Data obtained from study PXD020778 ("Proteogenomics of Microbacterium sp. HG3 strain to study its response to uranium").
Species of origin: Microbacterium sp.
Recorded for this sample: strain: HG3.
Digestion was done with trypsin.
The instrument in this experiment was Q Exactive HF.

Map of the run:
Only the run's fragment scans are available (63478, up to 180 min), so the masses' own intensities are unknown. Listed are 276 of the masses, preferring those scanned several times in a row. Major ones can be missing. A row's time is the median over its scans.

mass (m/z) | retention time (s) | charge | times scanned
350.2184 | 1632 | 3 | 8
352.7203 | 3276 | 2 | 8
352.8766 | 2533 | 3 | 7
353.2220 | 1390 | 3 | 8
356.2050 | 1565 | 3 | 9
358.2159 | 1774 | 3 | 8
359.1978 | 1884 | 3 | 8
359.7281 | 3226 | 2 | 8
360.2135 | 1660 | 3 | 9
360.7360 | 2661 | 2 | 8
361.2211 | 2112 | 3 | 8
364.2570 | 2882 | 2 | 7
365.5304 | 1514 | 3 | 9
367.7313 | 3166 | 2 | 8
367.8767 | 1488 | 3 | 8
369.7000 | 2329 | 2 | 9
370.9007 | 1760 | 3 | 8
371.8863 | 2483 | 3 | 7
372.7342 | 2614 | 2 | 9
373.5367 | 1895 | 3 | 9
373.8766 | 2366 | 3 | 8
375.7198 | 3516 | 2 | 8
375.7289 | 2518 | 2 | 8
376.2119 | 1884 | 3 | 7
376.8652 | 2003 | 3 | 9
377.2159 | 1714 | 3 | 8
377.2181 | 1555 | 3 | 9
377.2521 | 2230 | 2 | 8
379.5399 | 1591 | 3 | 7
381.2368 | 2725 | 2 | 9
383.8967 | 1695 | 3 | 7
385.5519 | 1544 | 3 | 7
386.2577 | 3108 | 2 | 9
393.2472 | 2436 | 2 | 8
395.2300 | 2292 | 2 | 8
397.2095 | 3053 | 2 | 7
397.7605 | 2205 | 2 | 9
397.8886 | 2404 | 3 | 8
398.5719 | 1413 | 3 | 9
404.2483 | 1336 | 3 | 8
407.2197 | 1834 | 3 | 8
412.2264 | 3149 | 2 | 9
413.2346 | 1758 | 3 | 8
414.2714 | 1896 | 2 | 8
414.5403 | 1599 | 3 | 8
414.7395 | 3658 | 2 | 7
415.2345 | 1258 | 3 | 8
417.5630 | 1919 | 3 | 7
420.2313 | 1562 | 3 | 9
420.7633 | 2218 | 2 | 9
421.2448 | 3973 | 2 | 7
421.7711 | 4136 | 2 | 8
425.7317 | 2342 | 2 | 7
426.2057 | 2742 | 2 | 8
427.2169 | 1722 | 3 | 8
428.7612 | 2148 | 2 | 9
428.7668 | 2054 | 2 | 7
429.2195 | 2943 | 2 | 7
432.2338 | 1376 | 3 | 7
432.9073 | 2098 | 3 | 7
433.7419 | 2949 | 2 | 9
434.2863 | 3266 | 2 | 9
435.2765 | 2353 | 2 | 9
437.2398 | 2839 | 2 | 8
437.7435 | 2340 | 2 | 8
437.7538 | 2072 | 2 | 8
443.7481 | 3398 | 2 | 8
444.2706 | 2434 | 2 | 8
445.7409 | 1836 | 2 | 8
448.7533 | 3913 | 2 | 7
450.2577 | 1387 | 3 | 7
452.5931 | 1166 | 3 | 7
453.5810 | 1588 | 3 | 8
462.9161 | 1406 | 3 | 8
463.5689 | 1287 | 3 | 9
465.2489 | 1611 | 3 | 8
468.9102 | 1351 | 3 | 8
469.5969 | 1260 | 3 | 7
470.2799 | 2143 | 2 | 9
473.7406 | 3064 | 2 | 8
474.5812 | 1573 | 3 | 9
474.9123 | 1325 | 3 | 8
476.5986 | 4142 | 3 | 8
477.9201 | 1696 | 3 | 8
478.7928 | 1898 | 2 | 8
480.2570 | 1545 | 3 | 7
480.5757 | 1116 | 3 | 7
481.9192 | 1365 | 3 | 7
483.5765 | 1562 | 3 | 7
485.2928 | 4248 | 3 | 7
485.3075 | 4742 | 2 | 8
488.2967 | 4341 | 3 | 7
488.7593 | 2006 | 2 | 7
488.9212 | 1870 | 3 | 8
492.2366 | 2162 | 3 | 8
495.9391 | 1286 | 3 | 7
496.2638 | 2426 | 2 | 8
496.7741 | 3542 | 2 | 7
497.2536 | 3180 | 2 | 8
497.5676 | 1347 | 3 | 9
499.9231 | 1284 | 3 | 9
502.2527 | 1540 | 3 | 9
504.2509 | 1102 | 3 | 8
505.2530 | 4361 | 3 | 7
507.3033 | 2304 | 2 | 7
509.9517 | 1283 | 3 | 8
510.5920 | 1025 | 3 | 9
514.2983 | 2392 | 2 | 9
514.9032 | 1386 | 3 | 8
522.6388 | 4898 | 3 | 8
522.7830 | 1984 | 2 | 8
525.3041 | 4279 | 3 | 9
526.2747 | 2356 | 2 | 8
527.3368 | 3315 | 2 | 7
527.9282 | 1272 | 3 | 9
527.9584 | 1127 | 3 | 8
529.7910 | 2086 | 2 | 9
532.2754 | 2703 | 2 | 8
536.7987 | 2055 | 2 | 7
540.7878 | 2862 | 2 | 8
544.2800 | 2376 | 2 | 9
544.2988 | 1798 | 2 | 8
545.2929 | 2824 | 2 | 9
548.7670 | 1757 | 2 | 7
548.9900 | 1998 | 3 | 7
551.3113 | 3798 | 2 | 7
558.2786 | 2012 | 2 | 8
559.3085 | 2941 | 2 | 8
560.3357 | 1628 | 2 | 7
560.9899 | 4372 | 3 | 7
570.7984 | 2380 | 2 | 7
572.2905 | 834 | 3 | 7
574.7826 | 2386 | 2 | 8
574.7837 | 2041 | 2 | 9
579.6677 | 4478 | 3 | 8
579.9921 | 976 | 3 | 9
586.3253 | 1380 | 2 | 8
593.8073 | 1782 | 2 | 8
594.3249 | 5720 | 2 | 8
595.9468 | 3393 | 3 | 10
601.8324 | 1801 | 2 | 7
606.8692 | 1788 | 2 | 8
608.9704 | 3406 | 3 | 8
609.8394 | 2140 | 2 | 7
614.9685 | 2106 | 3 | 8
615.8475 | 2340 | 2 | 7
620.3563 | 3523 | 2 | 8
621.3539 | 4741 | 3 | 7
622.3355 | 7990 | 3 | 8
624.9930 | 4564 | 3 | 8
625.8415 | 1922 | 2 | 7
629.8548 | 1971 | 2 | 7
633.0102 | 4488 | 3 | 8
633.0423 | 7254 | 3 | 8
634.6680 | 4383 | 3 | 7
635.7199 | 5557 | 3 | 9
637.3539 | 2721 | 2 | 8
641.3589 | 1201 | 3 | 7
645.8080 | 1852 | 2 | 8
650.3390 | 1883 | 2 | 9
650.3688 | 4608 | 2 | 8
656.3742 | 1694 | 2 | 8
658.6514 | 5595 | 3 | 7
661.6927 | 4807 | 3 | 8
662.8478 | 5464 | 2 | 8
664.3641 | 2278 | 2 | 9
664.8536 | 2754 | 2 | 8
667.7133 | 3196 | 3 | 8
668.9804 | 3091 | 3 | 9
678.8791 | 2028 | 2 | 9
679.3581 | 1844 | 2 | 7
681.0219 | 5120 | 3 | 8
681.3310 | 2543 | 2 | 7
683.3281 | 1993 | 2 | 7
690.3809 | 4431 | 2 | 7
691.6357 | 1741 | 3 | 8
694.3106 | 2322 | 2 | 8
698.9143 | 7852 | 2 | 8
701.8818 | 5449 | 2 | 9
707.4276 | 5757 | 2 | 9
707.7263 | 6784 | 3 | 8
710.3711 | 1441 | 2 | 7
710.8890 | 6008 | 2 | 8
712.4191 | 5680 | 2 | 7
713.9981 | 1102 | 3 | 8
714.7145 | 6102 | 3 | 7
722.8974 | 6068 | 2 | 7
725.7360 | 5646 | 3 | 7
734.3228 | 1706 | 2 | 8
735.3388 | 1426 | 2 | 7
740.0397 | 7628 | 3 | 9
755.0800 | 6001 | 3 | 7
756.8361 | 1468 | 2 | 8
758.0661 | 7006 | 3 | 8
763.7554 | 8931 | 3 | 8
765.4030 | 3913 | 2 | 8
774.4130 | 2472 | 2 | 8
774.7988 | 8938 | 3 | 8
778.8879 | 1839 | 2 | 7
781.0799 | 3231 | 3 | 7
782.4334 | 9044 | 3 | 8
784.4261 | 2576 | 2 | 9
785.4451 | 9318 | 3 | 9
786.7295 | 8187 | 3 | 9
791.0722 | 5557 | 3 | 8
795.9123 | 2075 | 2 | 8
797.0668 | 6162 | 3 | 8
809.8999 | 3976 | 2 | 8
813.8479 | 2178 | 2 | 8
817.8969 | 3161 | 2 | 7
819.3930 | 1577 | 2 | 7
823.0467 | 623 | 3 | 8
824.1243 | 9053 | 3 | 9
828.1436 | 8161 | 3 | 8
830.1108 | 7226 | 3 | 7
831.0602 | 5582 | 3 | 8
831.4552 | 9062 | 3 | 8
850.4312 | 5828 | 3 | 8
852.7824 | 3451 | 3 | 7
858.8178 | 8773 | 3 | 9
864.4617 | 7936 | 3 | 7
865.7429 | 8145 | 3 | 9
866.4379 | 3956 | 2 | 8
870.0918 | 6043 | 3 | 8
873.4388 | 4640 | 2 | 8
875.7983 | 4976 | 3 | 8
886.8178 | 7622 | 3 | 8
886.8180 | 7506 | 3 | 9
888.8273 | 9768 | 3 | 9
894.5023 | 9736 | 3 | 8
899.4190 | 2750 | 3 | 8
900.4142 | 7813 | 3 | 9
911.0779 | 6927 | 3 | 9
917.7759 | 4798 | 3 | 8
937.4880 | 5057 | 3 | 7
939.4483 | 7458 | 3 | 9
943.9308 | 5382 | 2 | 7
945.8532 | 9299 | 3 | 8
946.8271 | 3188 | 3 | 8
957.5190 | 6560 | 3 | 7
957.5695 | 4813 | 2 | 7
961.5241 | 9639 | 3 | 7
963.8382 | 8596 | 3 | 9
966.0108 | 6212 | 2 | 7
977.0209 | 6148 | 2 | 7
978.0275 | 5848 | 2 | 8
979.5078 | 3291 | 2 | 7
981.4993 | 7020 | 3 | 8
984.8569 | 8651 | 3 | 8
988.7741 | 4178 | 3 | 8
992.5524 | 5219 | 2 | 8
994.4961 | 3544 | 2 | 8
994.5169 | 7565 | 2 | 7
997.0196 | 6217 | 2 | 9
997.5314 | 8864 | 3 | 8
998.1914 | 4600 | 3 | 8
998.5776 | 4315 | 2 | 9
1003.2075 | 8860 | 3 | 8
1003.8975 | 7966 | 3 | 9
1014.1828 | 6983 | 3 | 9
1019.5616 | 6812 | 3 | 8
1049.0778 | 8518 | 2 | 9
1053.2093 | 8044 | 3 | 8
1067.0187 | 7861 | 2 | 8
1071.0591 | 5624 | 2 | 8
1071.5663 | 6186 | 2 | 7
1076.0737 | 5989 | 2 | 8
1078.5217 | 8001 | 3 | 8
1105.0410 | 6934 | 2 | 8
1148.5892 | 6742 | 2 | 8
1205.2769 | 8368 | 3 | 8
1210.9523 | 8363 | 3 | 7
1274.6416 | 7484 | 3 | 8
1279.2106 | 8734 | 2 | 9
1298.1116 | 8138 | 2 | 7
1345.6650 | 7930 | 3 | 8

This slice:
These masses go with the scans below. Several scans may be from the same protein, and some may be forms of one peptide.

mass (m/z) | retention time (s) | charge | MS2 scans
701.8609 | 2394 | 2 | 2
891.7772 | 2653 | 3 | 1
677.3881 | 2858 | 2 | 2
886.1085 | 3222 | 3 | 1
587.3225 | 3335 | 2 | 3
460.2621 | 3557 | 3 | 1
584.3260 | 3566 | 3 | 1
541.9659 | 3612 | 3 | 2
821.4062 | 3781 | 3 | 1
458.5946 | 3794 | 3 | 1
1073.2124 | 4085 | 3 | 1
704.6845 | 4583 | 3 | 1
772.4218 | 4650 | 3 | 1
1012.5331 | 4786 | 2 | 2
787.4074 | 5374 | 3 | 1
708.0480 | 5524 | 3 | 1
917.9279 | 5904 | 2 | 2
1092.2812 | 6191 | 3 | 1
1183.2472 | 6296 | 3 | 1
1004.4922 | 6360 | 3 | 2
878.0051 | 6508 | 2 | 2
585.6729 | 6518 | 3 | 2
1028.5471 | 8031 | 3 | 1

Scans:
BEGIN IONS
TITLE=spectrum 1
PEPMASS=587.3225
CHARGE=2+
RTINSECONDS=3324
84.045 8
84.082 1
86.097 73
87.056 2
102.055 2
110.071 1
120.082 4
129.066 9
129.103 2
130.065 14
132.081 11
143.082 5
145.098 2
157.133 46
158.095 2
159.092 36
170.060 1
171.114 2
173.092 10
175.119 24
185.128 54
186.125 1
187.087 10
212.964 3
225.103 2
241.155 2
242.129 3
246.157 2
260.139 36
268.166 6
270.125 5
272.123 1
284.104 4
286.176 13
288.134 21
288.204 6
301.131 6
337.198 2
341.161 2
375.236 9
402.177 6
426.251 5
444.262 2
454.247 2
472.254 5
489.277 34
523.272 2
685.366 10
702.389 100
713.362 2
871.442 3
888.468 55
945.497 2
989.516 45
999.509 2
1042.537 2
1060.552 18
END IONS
Rank 1: LATWNVNSIR
Reliability: 0.99
Protein: Exodeoxyribonuclease III (PWF71_15720, A0AAJ5VAL3, Microbacterium maritypicum)
Fragment annotation:
y6: 702.39
immonium L/I: 86.10
y7: 888.47
b2: 185.13
a2: 157.13
y8: 989.52
immonium W: 159.09
int. TW-CO: 260.14
y4: 489.28
y1: 175.12
int. TW: 288.13
y9: 1060.55
b3: 286.18
b6: 685.37
int. AT: 173.09
y3: 375.24
b3-H2O: 268.17
int. WN: 301.13
int. TWN: 402.18
y2: 288.20
int. TW-H2O: 270.13
b4: 472.25
y7-NH3: 871.44
int. AT-CO: 145.10
b4-H2O: 454.25
y1-NH3: 158.10
y9-H2O: 1042.54
immonium N: 87.06
a4: 444.26

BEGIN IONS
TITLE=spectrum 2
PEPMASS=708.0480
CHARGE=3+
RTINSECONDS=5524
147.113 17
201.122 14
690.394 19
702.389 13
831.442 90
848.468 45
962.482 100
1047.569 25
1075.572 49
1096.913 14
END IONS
Rank 1: LRGFLDEMLAQGTTTVEIK
Reliability: 0.90
Protein: Imidazolonepropionase (hutI, A0ACD4B7A1, Microbacterium maritypicum)
Fragment annotation:
b8: 962.48
b7: 831.44
b9: 1075.57
y8: 848.47
y10: 1047.57
y6: 690.39
y1: 147.11
int. TV: 201.12
b6: 702.39

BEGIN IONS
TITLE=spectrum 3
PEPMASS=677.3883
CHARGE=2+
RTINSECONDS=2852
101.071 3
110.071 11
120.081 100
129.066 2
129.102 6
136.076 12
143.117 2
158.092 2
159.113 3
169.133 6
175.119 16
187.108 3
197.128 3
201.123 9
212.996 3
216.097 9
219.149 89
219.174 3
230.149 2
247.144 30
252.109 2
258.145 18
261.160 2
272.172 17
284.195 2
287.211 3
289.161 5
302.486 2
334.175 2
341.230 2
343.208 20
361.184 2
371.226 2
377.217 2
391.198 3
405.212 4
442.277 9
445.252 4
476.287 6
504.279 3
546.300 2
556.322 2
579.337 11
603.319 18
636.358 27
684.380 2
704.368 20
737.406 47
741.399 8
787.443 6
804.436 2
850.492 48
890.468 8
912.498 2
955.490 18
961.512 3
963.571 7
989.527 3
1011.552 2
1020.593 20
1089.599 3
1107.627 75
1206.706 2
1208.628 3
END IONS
Rank 1: FVSGLLTGHVAPR
Reliability: 0.99
Fragment annotation:
immonium F: 120.08
a2: 219.15
y11: 1107.63
y8: 850.49
y7: 737.41
b2: 247.14
y6: 636.36
y3: 343.21
y10: 1020.59
int. SGL: 258.15
y2: 272.17
y1: 175.12
immonium H: 110.07
y5: 579.34
y4: 442.28
y9: 963.57
a5: 476.29
b4: 391.20
b5: 504.28
int. VS: 187.11
int. VS-CO: 159.11
int. SGLL: 371.23
y12: 1206.71
y1-NH3: 158.09
b9: 912.50
b3: 334.18
int. GLL: 284.20
b10: 1011.55
Probably mixed in: RLASQQGVDLASVTGTGVGGR, 3+, precursor 677.03. Ions: y3 289.16, b3 341.23, y5 445.25, y6 546.30, b5 556.32, y7 603.32, b6 684.38, y8 704.37, b7 741.40, y10 890.47, b9 955.49, y11 961.51

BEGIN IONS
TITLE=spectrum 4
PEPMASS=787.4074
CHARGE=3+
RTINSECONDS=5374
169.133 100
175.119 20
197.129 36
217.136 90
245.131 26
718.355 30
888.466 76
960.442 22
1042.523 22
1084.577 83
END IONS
Rank 1: MLNETKEPVFSPVGLIDDDLK
Reliability: 0.90
Fragment annotation:
int. PV-CO: 169.13
a2: 217.14
y10: 1084.58
y8: 888.47
int. PV: 197.13
y6: 718.36
b2: 245.13
b9: 1042.52

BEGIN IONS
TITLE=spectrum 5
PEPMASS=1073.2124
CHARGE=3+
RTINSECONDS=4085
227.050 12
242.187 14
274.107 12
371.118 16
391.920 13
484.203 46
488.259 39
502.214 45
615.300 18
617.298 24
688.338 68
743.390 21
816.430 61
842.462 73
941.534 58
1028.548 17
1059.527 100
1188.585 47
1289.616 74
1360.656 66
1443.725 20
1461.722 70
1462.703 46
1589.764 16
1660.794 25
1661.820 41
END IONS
Rank 1: unidentified
Some peaks fit a peptide that may have been co-isolated: IDDGTLKVVSGQTEIAQTATEGWKAENAQR, 3+, precursor 1072.88. Ions: y4 488.26, b5 502.21, b6 615.30, y5 617.30, y6 688.34, b7 743.39, y7 816.43, b8 842.46, b9 941.53, y9 1059.53, y11 1289.62, y12 1360.66, b14 1443.73, y14 1589.76, y15 1660.79

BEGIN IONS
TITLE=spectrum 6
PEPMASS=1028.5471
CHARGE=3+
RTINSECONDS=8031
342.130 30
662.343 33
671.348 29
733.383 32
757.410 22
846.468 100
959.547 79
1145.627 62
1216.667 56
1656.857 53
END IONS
Rank 1: EKLESGIPLGAFGQPEDVAWIIASLASER
Reliability: 0.90
Fragment annotation:
y8: 846.47
y9: 959.55
y10: 1145.63
y11: 1216.67
y15: 1656.86
y6: 662.34
y7: 733.38
int. PED: 342.13
b7: 757.41

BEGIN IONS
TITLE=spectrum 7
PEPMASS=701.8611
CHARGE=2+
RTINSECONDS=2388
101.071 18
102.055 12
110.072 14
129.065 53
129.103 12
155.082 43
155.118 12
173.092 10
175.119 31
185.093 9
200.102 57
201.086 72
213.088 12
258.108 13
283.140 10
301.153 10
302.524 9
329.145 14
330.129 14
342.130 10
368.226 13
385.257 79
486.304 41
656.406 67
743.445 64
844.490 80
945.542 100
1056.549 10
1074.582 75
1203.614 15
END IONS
Rank 1: GAAEETTSGLTPLR
Reliability: 0.99
Protein: Adenosylhomocysteinase (F6W70_00110, A0AAD3ZYW1, Microbacterium maritypicum)
Fragment annotation:
y9: 945.54
y8: 844.49
y3: 385.26
y10: 1074.58
int. AE: 201.09
y6: 656.41
y7: 743.45
b3: 200.10
b2: 129.07
y4: 486.30
y1: 175.12
a2: 101.07
y11: 1203.61
b4: 329.15
int. AEE: 330.13
y3-NH3: 368.23
immonium E: 102.06
int. AE-CO: 173.09
a4: 301.15
y10-H2O: 1056.55

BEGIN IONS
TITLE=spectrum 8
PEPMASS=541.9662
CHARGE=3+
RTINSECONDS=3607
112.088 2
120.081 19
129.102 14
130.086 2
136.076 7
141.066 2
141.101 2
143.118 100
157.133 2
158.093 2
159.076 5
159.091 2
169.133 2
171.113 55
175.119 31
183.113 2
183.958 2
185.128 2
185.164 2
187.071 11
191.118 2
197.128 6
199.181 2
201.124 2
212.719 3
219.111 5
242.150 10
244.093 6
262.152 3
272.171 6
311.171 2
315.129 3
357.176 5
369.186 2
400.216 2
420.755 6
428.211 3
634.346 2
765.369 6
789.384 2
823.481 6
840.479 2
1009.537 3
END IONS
Rank 1: GLADAGLADPDRIAIR
Reliability: 0.90
Fragment annotation:
a2: 143.12
b2: 171.11
y1: 175.12
int. AD: 187.07
b3: 242.15
int. DAG: 244.09
y7^2: 420.76
y7-NH3: 823.48
int. AD-CO: 159.08
b4: 357.18
y9-NH3: 1009.54
int. ADAG: 315.13
b5: 428.21
immonium R-NH3: 112.09
int. LA-CO: 157.13
a5: 400.22
y1-NH3: 158.09
int. LA: 185.13
int. PDR: 369.19

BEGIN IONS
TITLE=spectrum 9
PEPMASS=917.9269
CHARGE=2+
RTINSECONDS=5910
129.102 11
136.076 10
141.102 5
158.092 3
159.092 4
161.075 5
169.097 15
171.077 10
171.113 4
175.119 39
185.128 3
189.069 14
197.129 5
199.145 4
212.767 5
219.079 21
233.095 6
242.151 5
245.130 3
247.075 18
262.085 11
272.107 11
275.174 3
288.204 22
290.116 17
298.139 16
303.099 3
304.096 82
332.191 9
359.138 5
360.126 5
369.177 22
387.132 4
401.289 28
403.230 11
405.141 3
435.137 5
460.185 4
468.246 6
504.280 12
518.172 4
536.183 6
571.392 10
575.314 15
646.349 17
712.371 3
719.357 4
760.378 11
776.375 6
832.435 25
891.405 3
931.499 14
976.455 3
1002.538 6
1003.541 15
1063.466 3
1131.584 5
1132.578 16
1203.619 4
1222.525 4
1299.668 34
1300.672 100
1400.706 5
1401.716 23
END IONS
Rank 1: DMGMTPAEAVWAATAGGAK
Reliability: 0.99
Protein: Imidazolonepropionase (hutI, A0ACD4B7A1, Microbacterium maritypicum)
Fragment annotation:
b3: 304.10
y14: 1299.67
y9: 832.44
int. PAEA: 369.18
a2: 219.08
b2: 247.08
y8: 646.35
int. GMT: 290.12
int. PAE: 298.14
y7: 575.31
y10: 931.50
y6: 504.28
y1-H2O: 129.10
int. GMT-H2O: 272.11
y5: 403.23
y4: 332.19
b5: 536.18
y11: 1002.54
int. PAEAV: 468.25
b4: 435.14
y15: 1400.71
y12: 1131.58
b5-H2O: 518.17
immonium W: 159.09
y3: 275.17

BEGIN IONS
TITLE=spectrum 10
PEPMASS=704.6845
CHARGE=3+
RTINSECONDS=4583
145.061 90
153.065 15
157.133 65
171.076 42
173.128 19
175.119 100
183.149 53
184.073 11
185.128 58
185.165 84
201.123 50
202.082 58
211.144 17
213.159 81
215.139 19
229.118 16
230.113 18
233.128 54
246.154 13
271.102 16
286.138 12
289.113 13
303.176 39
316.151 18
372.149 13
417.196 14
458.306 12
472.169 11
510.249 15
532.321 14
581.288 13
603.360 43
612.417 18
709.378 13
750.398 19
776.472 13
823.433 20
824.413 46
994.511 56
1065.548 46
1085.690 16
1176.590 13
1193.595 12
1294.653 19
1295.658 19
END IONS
Rank 1: SGGSTSIDITQAGIDKAFGMR
Reliability: 0.99
Protein: HAD-IIB family hydrolase (NMQ05_13930, A0ACD4B4F2, Microbacterium maritypicum)
Fragment annotation:
y1: 175.12
b2: 145.06
b3: 202.08
y9: 994.51
y10: 1065.55
y7: 824.41
y12: 1294.65
y12 13C: 1295.66
int. SID: 316.15
b4-H2O: 271.10
y4: 510.25
int. TSID: 417.20
y6: 709.38
y11-NH3: 1176.59
b4: 289.11
y5: 581.29
b5-H2O: 372.15
y11: 1193.60
int. GID: 286.14
b3-H2O: 184.07

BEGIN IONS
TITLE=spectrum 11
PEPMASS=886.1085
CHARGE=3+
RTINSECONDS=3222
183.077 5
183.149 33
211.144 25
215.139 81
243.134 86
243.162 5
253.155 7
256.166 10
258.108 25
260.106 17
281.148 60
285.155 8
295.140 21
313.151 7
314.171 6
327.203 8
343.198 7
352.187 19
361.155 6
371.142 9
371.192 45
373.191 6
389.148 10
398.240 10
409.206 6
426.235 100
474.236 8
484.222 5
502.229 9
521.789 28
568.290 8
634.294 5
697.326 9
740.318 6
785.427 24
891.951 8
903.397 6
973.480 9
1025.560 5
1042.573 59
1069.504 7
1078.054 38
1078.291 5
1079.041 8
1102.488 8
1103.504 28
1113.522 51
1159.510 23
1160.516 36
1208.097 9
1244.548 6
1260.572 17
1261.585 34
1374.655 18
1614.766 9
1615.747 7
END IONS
Rank 1: LEAGMPLYGHELSTDTRPSQAGLGR
Reliability: 0.90
Fragment annotation:
b2: 243.13
a2: 215.14
y10: 1042.57
b4: 371.19
y20^2: 1078.05
y10^2: 521.79
int. EAG: 258.11
y8: 785.43
int. PSQ-H2O: 295.14
int. AGM: 260.11
int. EAGM: 389.15
int. PLYGHE: 697.33
b15: 1614.77
b5: 502.23
int. PLYGH: 568.29
a5: 474.24
a4: 343.20
b10: 1069.50
int. PSQ: 313.15
b3: 314.17
y10-NH3: 1025.56
b5-H2O: 484.22
Probably mixed in: AAIAALTGPQNEAEQMR, 2+, precursor 885.94. Ions: b3 256.17, b4 327.20, b5 398.24, y5 634.29, y9 1102.49, y10 1159.51

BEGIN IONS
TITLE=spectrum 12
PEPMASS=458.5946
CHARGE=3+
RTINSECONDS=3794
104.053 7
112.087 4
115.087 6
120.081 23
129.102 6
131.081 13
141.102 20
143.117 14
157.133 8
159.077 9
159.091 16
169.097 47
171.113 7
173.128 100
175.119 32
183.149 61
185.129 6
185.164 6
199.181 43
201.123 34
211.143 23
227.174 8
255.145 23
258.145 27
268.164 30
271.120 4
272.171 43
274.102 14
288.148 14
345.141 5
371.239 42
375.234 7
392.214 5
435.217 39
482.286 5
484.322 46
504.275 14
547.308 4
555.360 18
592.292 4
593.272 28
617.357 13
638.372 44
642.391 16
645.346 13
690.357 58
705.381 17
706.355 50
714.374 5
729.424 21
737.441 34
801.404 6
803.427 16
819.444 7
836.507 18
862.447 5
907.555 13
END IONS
Rank 1: MRFPLSSAIVPR
Reliability: 0.99
Fragment annotation:
y4: 484.32
y2: 272.17
y3: 371.24
b3: 435.22
y1: 175.12
y2-NH3: 255.15
immonium F: 120.08
y7: 729.42
y5: 555.36
y6: 642.39
b2: 288.15
a5: 617.36
b5: 645.35
immonium M: 104.05
b7-H2O: 801.40
b6-H2O: 714.37
immonium R-NH3: 112.09
b2-NH3: 271.12
Probably mixed in: SLGLPAVVGVVHAR, 3+, precursor 458.94. Ions: b2 201.12, b3 258.15, y6 638.37, y7 737.44, y8 836.51

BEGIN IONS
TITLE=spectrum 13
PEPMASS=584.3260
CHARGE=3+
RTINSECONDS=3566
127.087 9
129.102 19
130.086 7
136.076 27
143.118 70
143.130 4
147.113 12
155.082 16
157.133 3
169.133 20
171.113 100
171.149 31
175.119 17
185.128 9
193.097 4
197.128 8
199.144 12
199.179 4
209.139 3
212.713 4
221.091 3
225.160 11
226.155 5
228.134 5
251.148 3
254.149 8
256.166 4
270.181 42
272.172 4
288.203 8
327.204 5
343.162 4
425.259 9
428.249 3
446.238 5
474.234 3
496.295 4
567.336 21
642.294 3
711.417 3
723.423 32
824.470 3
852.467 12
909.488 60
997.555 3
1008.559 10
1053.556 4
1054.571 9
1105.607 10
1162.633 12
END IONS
Rank 1: AVVVGYGPVGEGVAAHLR
Reliability: 0.99
Protein: Adenosylhomocysteinase (F6W70_00110, A0AAD3ZYW1, Microbacterium maritypicum)
Fragment annotation:
b2: 171.11
a2: 143.12
y9: 909.49
b3: 270.18
y7: 723.42
int. VV-CO: 171.15
immonium Y: 136.08
y5: 567.34
int. PV-CO: 169.13
y1: 175.12
int. GP: 155.08
int. VV: 199.14
y12: 1162.63
y8: 852.47
y11: 1105.61
y10: 1008.56
y3: 425.26
int. GP-CO: 127.09
y2: 288.20
int. PV: 197.13
int. GPV: 254.15
int. GVA: 228.13
y9-H2O^2: 446.24
int. VGEG: 343.16
int. VVG: 256.17
y4: 496.30
int. GY-CO: 193.10
int. HL: 251.15
int. GY: 221.09
b9-H2O: 824.47

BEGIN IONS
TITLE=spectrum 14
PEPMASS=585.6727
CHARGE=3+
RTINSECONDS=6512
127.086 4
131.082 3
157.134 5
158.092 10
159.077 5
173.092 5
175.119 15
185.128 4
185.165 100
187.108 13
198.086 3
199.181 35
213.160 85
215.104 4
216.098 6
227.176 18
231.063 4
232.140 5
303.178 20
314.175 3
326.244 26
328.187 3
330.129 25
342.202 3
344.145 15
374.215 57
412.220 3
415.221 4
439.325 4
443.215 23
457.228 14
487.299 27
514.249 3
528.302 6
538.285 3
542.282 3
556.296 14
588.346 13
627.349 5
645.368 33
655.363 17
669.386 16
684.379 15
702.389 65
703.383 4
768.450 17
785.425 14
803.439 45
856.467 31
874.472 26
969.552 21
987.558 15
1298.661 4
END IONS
Rank 1: VLLIDDVLATGGTLAAGR
Reliability: 0.95
Protein: Adenine phosphoribosyltransferase (apt, A0A4Y4B4T3, Microbacterium maritypicum)
Fragment annotation:
a2: 185.17
b2: 213.16
y8: 702.39
y4: 374.22
y9: 803.44
int. LL-CO: 199.18
y7: 645.37
y10-H2O: 856.47
y5: 487.30
y10: 874.47
b3: 326.24
int. DDV: 330.13
int. IDDV: 443.22
y11-H2O: 969.55
y3: 303.18
int. LL: 227.18
b7: 768.45
b6: 669.39
int. IDD: 344.15
y1: 175.12
y8-H2O: 684.38
y11: 987.56
int. LIDD: 457.23
y9-H2O: 785.43
y6: 588.35
int. DV-CO: 187.11
y1-NH3: 158.09
int. TGG: 216.10
int. LA-CO: 157.13
int. AT: 173.09
y2: 232.14
int. TG: 159.08
int. DV: 215.10
b4: 439.33
int. LA: 185.13
int. DD: 231.06
y14-H2O: 1298.66
int. LID: 342.20
int. DVL: 328.19
int. TG-CO: 131.08
int. TGG-H2O: 198.09

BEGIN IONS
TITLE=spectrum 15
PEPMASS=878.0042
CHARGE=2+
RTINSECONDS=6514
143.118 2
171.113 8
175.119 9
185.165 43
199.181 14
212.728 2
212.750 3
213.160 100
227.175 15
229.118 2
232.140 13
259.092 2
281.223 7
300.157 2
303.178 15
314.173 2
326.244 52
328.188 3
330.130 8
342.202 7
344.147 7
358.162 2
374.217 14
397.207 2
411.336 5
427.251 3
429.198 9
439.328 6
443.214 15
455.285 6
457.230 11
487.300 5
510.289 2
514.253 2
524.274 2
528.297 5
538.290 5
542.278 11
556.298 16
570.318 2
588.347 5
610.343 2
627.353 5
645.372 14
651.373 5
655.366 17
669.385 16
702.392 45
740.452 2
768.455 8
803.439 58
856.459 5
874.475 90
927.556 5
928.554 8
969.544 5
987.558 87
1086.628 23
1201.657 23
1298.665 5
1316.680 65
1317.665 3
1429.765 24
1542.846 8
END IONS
Same neutral mass as scan 14, at another charge and at about the same time. The peaks in common include that scan's y4, y5, y6, y7, y8, y9, y10 and y11.
Rank 1: VLLIDDVLATGGTLAAGR
Reliability: 0.95
Protein: Adenine phosphoribosyltransferase (apt, A0A4Y4B4T3, Microbacterium maritypicum)
Fragment annotation:
b2: 213.16
y10: 874.48
y11: 987.56
y14: 1316.68
y9: 803.44
b3: 326.24
y8: 702.39
a2: 185.17
y15: 1429.77
y13: 1201.66
y12: 1086.63
b6: 669.39
int. LL: 227.18
int. IDDV: 443.21
y3: 303.18
int. LL-CO: 199.18
y4: 374.22
y7: 645.37
y2: 232.14
int. LIDD: 457.23
y1: 175.12
y16: 1542.85
b7: 768.46
int. DDV: 330.13
int. IDD: 344.15
int. LID: 342.20
b4: 439.33
int. LLID: 455.29
y10-H2O: 856.46
y7-H2O: 627.35
b6-H2O: 651.37
y11-H2O: 969.54
a4: 411.34
y6: 588.35
y14-H2O: 1298.67
y5: 487.30
int. DVL: 328.19
int. ID: 229.12
a7: 740.45

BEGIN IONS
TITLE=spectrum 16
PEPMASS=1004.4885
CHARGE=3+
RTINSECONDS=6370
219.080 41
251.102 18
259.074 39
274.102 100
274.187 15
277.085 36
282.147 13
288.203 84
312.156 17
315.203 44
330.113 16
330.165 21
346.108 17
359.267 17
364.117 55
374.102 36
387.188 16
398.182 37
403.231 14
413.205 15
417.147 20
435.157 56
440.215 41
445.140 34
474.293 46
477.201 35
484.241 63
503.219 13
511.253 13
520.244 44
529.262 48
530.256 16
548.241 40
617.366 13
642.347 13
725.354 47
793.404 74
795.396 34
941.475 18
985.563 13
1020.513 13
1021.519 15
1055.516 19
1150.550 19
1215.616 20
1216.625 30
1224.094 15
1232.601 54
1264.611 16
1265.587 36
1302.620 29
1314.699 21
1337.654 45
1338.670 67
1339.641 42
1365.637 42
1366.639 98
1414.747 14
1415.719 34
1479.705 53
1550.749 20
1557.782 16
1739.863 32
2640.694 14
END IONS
Rank 1: LSEM(ox)APPSSIQDAWSSTLRDYADDLVK
Reliability: 0.60
Fragment annotation:
b5-CH4SO: 484.24
y22^2: 1232.60
y4: 474.29
a5: 520.24
b5: 548.24
b4: 477.20
y15: 1739.86
b3: 330.17
b3-H2O: 312.16
y3: 359.27
y22-NH3^2: 1224.09
b4-CH4SO: 413.21
y6-H2O: 642.35

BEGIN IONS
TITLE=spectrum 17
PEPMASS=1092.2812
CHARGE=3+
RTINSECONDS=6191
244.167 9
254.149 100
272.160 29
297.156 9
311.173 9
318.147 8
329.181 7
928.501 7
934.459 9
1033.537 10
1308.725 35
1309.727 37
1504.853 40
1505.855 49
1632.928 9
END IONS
Rank 1: GTIVGPGYVLEVLDVQKPVPGLISHTVEVTR selected as M+2
Reliability: 0.55
Fragment annotation:
b3-H2O: 254.15
y14 13C: 1505.86
y14: 1504.85
y12 13C: 1309.73
y12: 1308.73
b3: 272.16
int. VGPG: 311.17
y15: 1632.93
a3: 244.17
int. PGY: 318.15
y8: 928.50

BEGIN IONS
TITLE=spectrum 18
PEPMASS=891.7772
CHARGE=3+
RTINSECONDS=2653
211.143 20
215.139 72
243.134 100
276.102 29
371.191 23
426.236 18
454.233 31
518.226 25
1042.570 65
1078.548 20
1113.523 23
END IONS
Rank 1: LEAGM(ox)PLYGHELSTDTRPSQAGLGR selected as M+1
Reliability: 0.60
Fragment annotation:
b2: 243.13
a2: 215.14
y10: 1042.57
b5-CH4SO: 454.23
int. AGM(ox): 276.10
b5: 518.23
b4: 371.19
int. PL: 211.14

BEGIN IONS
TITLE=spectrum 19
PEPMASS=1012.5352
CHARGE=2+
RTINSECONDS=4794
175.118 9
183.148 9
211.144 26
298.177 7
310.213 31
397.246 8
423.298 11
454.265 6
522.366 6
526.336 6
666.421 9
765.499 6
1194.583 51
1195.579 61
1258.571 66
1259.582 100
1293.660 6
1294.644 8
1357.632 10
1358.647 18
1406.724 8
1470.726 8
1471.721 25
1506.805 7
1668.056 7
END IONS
Rank 1: GVSPLVLVPTYTM(ox)STSQAR selected as M+1
Reliability: 0.90
Fragment annotation:
y11 13C: 1259.58
y11: 1258.57
int. PLV: 310.21
y13 13C: 1471.72
int. PLVL: 423.30
y12: 1357.63
y1: 175.12
b7: 666.42
y13: 1470.73
int. VSPL: 397.25
y13-CH4SO: 1406.72
int. SPL: 298.18
int. PLVLV: 522.37
b5: 454.27
b8: 765.50

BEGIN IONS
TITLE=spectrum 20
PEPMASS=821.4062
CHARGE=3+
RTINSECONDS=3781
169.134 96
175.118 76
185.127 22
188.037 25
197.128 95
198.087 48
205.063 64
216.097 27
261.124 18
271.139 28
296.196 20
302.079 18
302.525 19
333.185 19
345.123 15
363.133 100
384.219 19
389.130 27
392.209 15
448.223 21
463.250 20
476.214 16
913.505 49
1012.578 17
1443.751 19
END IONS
Rank 1: none found

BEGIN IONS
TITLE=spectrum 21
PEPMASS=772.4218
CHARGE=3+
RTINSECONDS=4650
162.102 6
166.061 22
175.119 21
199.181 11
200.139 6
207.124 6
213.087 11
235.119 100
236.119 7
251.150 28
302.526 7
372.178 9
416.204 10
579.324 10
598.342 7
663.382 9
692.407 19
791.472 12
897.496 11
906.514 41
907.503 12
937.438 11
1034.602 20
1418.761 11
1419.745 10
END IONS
Rank 1: PHHLLLADPDTAKDVLTFVGR
Reliability: 0.99
Fragment annotation:
b2: 235.12
y8: 906.51
int. HL: 251.15
y1: 175.12
y9: 1034.60
y6: 692.41
y7: 791.47
int. DP: 213.09
y13: 1418.76
b8: 897.50
y5: 579.32
b3: 372.18
b5: 598.34
a2: 207.12
int. AK: 200.14

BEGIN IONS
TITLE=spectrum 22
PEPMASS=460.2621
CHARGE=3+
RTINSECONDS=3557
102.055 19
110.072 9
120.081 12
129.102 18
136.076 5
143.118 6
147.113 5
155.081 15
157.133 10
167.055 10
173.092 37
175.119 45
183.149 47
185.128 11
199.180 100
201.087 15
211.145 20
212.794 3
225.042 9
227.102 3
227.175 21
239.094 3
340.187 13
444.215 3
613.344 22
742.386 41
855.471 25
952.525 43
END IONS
Rank 1: LIAEPLEFYKR
Reliability: 0.99
Protein: ABC transporter ATP-binding protein (NMQ05_03930, A0ACD4B868, Microbacterium maritypicum)
Fragment annotation:
a2: 199.18
int. PL-CO: 183.15
y1: 175.12
y7: 952.53
y5: 742.39
int. AE-CO: 173.09
y6: 855.47
y4: 613.34
b2: 227.18
int. PL: 211.15
immonium E: 102.06
int. AE: 201.09
int. EPL: 340.19
immonium F: 120.08
int. IA: 185.13
int. IA-CO: 157.13
immonium Y: 136.08
int. EP: 227.10

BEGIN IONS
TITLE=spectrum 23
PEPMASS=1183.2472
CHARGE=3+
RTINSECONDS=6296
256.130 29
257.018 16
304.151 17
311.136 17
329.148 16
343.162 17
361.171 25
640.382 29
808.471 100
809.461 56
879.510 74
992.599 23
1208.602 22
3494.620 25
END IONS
Rank 1: LVALFDDGFGEGTEETGPDGDATSTAIAPAPGLPTR selected as M+2
Reliability: 0.60
Fragment annotation:
y8: 808.47
y9: 879.51
int. TGP: 256.13
y6: 640.38
int. ATST: 361.17
y10: 992.60

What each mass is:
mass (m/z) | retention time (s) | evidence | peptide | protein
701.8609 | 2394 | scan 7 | GAAEETTSGLTPLR | Adenosylhomocysteinase (A0AAD3ZYW1)
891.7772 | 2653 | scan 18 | LEAGM(ox)PLYGHELSTDTRPSQAGLGR selected as M+1 (uncertain) | -
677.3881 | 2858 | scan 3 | FVSGLLTGHVAPR | -
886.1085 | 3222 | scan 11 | LEAGMPLYGHELSTDTRPSQAGLGR | -
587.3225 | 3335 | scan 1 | LATWNVNSIR | Exodeoxyribonuclease III (A0AAJ5VAL3)
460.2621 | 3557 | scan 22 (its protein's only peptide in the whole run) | LIAEPLEFYKR | ABC transporter ATP-binding protein (A0ACD4B868) (rests on one peptide)
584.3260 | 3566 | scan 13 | AVVVGYGPVGEGVAAHLR | Adenosylhomocysteinase (A0AAD3ZYW1)
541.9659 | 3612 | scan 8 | GLADAGLADPDRIAIR | -
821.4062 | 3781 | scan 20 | unlabelled | -
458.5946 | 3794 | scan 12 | MRFPLSSAIVPR | -
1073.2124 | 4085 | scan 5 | unlabelled | -
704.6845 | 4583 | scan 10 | SGGSTSIDITQAGIDKAFGMR | HAD-IIB family hydrolase (A0ACD4B4F2)
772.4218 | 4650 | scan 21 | PHHLLLADPDTAKDVLTFVGR | -
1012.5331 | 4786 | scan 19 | GVSPLVLVPTYTM(ox)STSQAR selected as M+1 | -
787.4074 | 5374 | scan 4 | MLNETKEPVFSPVGLIDDDLK | -
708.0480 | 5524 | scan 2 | LRGFLDEMLAQGTTTVEIK | hutI
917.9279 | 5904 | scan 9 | DMGMTPAEAVWAATAGGAK | hutI
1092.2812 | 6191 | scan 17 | GTIVGPGYVLEVLDVQKPVPGLISHTVEVTR selected as M+2 (uncertain) | -
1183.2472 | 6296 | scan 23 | LVALFDDGFGEGTEETGPDGDATSTAIAPAPGLPTR selected as M+2 (uncertain) | -
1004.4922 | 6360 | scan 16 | LSEM(ox)APPSSIQDAWSSTLRDYADDLVK (uncertain) | -
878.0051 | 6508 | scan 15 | VLLIDDVLATGGTLAAGR | apt
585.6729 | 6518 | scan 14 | VLLIDDVLATGGTLAAGR | apt
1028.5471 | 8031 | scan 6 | EKLESGIPLGAFGQPEDVAWIIASLASER | -

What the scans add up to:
- Scans 2 and 9: 2 peptides of Imidazolonepropionase (hutI, A0ACD4B7A1, Microbacterium maritypicum). These scans cover residues 114-132 and 320-338 of its 387 residues.
- Scans 7 and 13: 2 peptides of Adenosylhomocysteinase (F6W70_00110, A0AAD3ZYW1, Microbacterium maritypicum). These scans cover residues 207-220 and 274-291 of its 480 residues.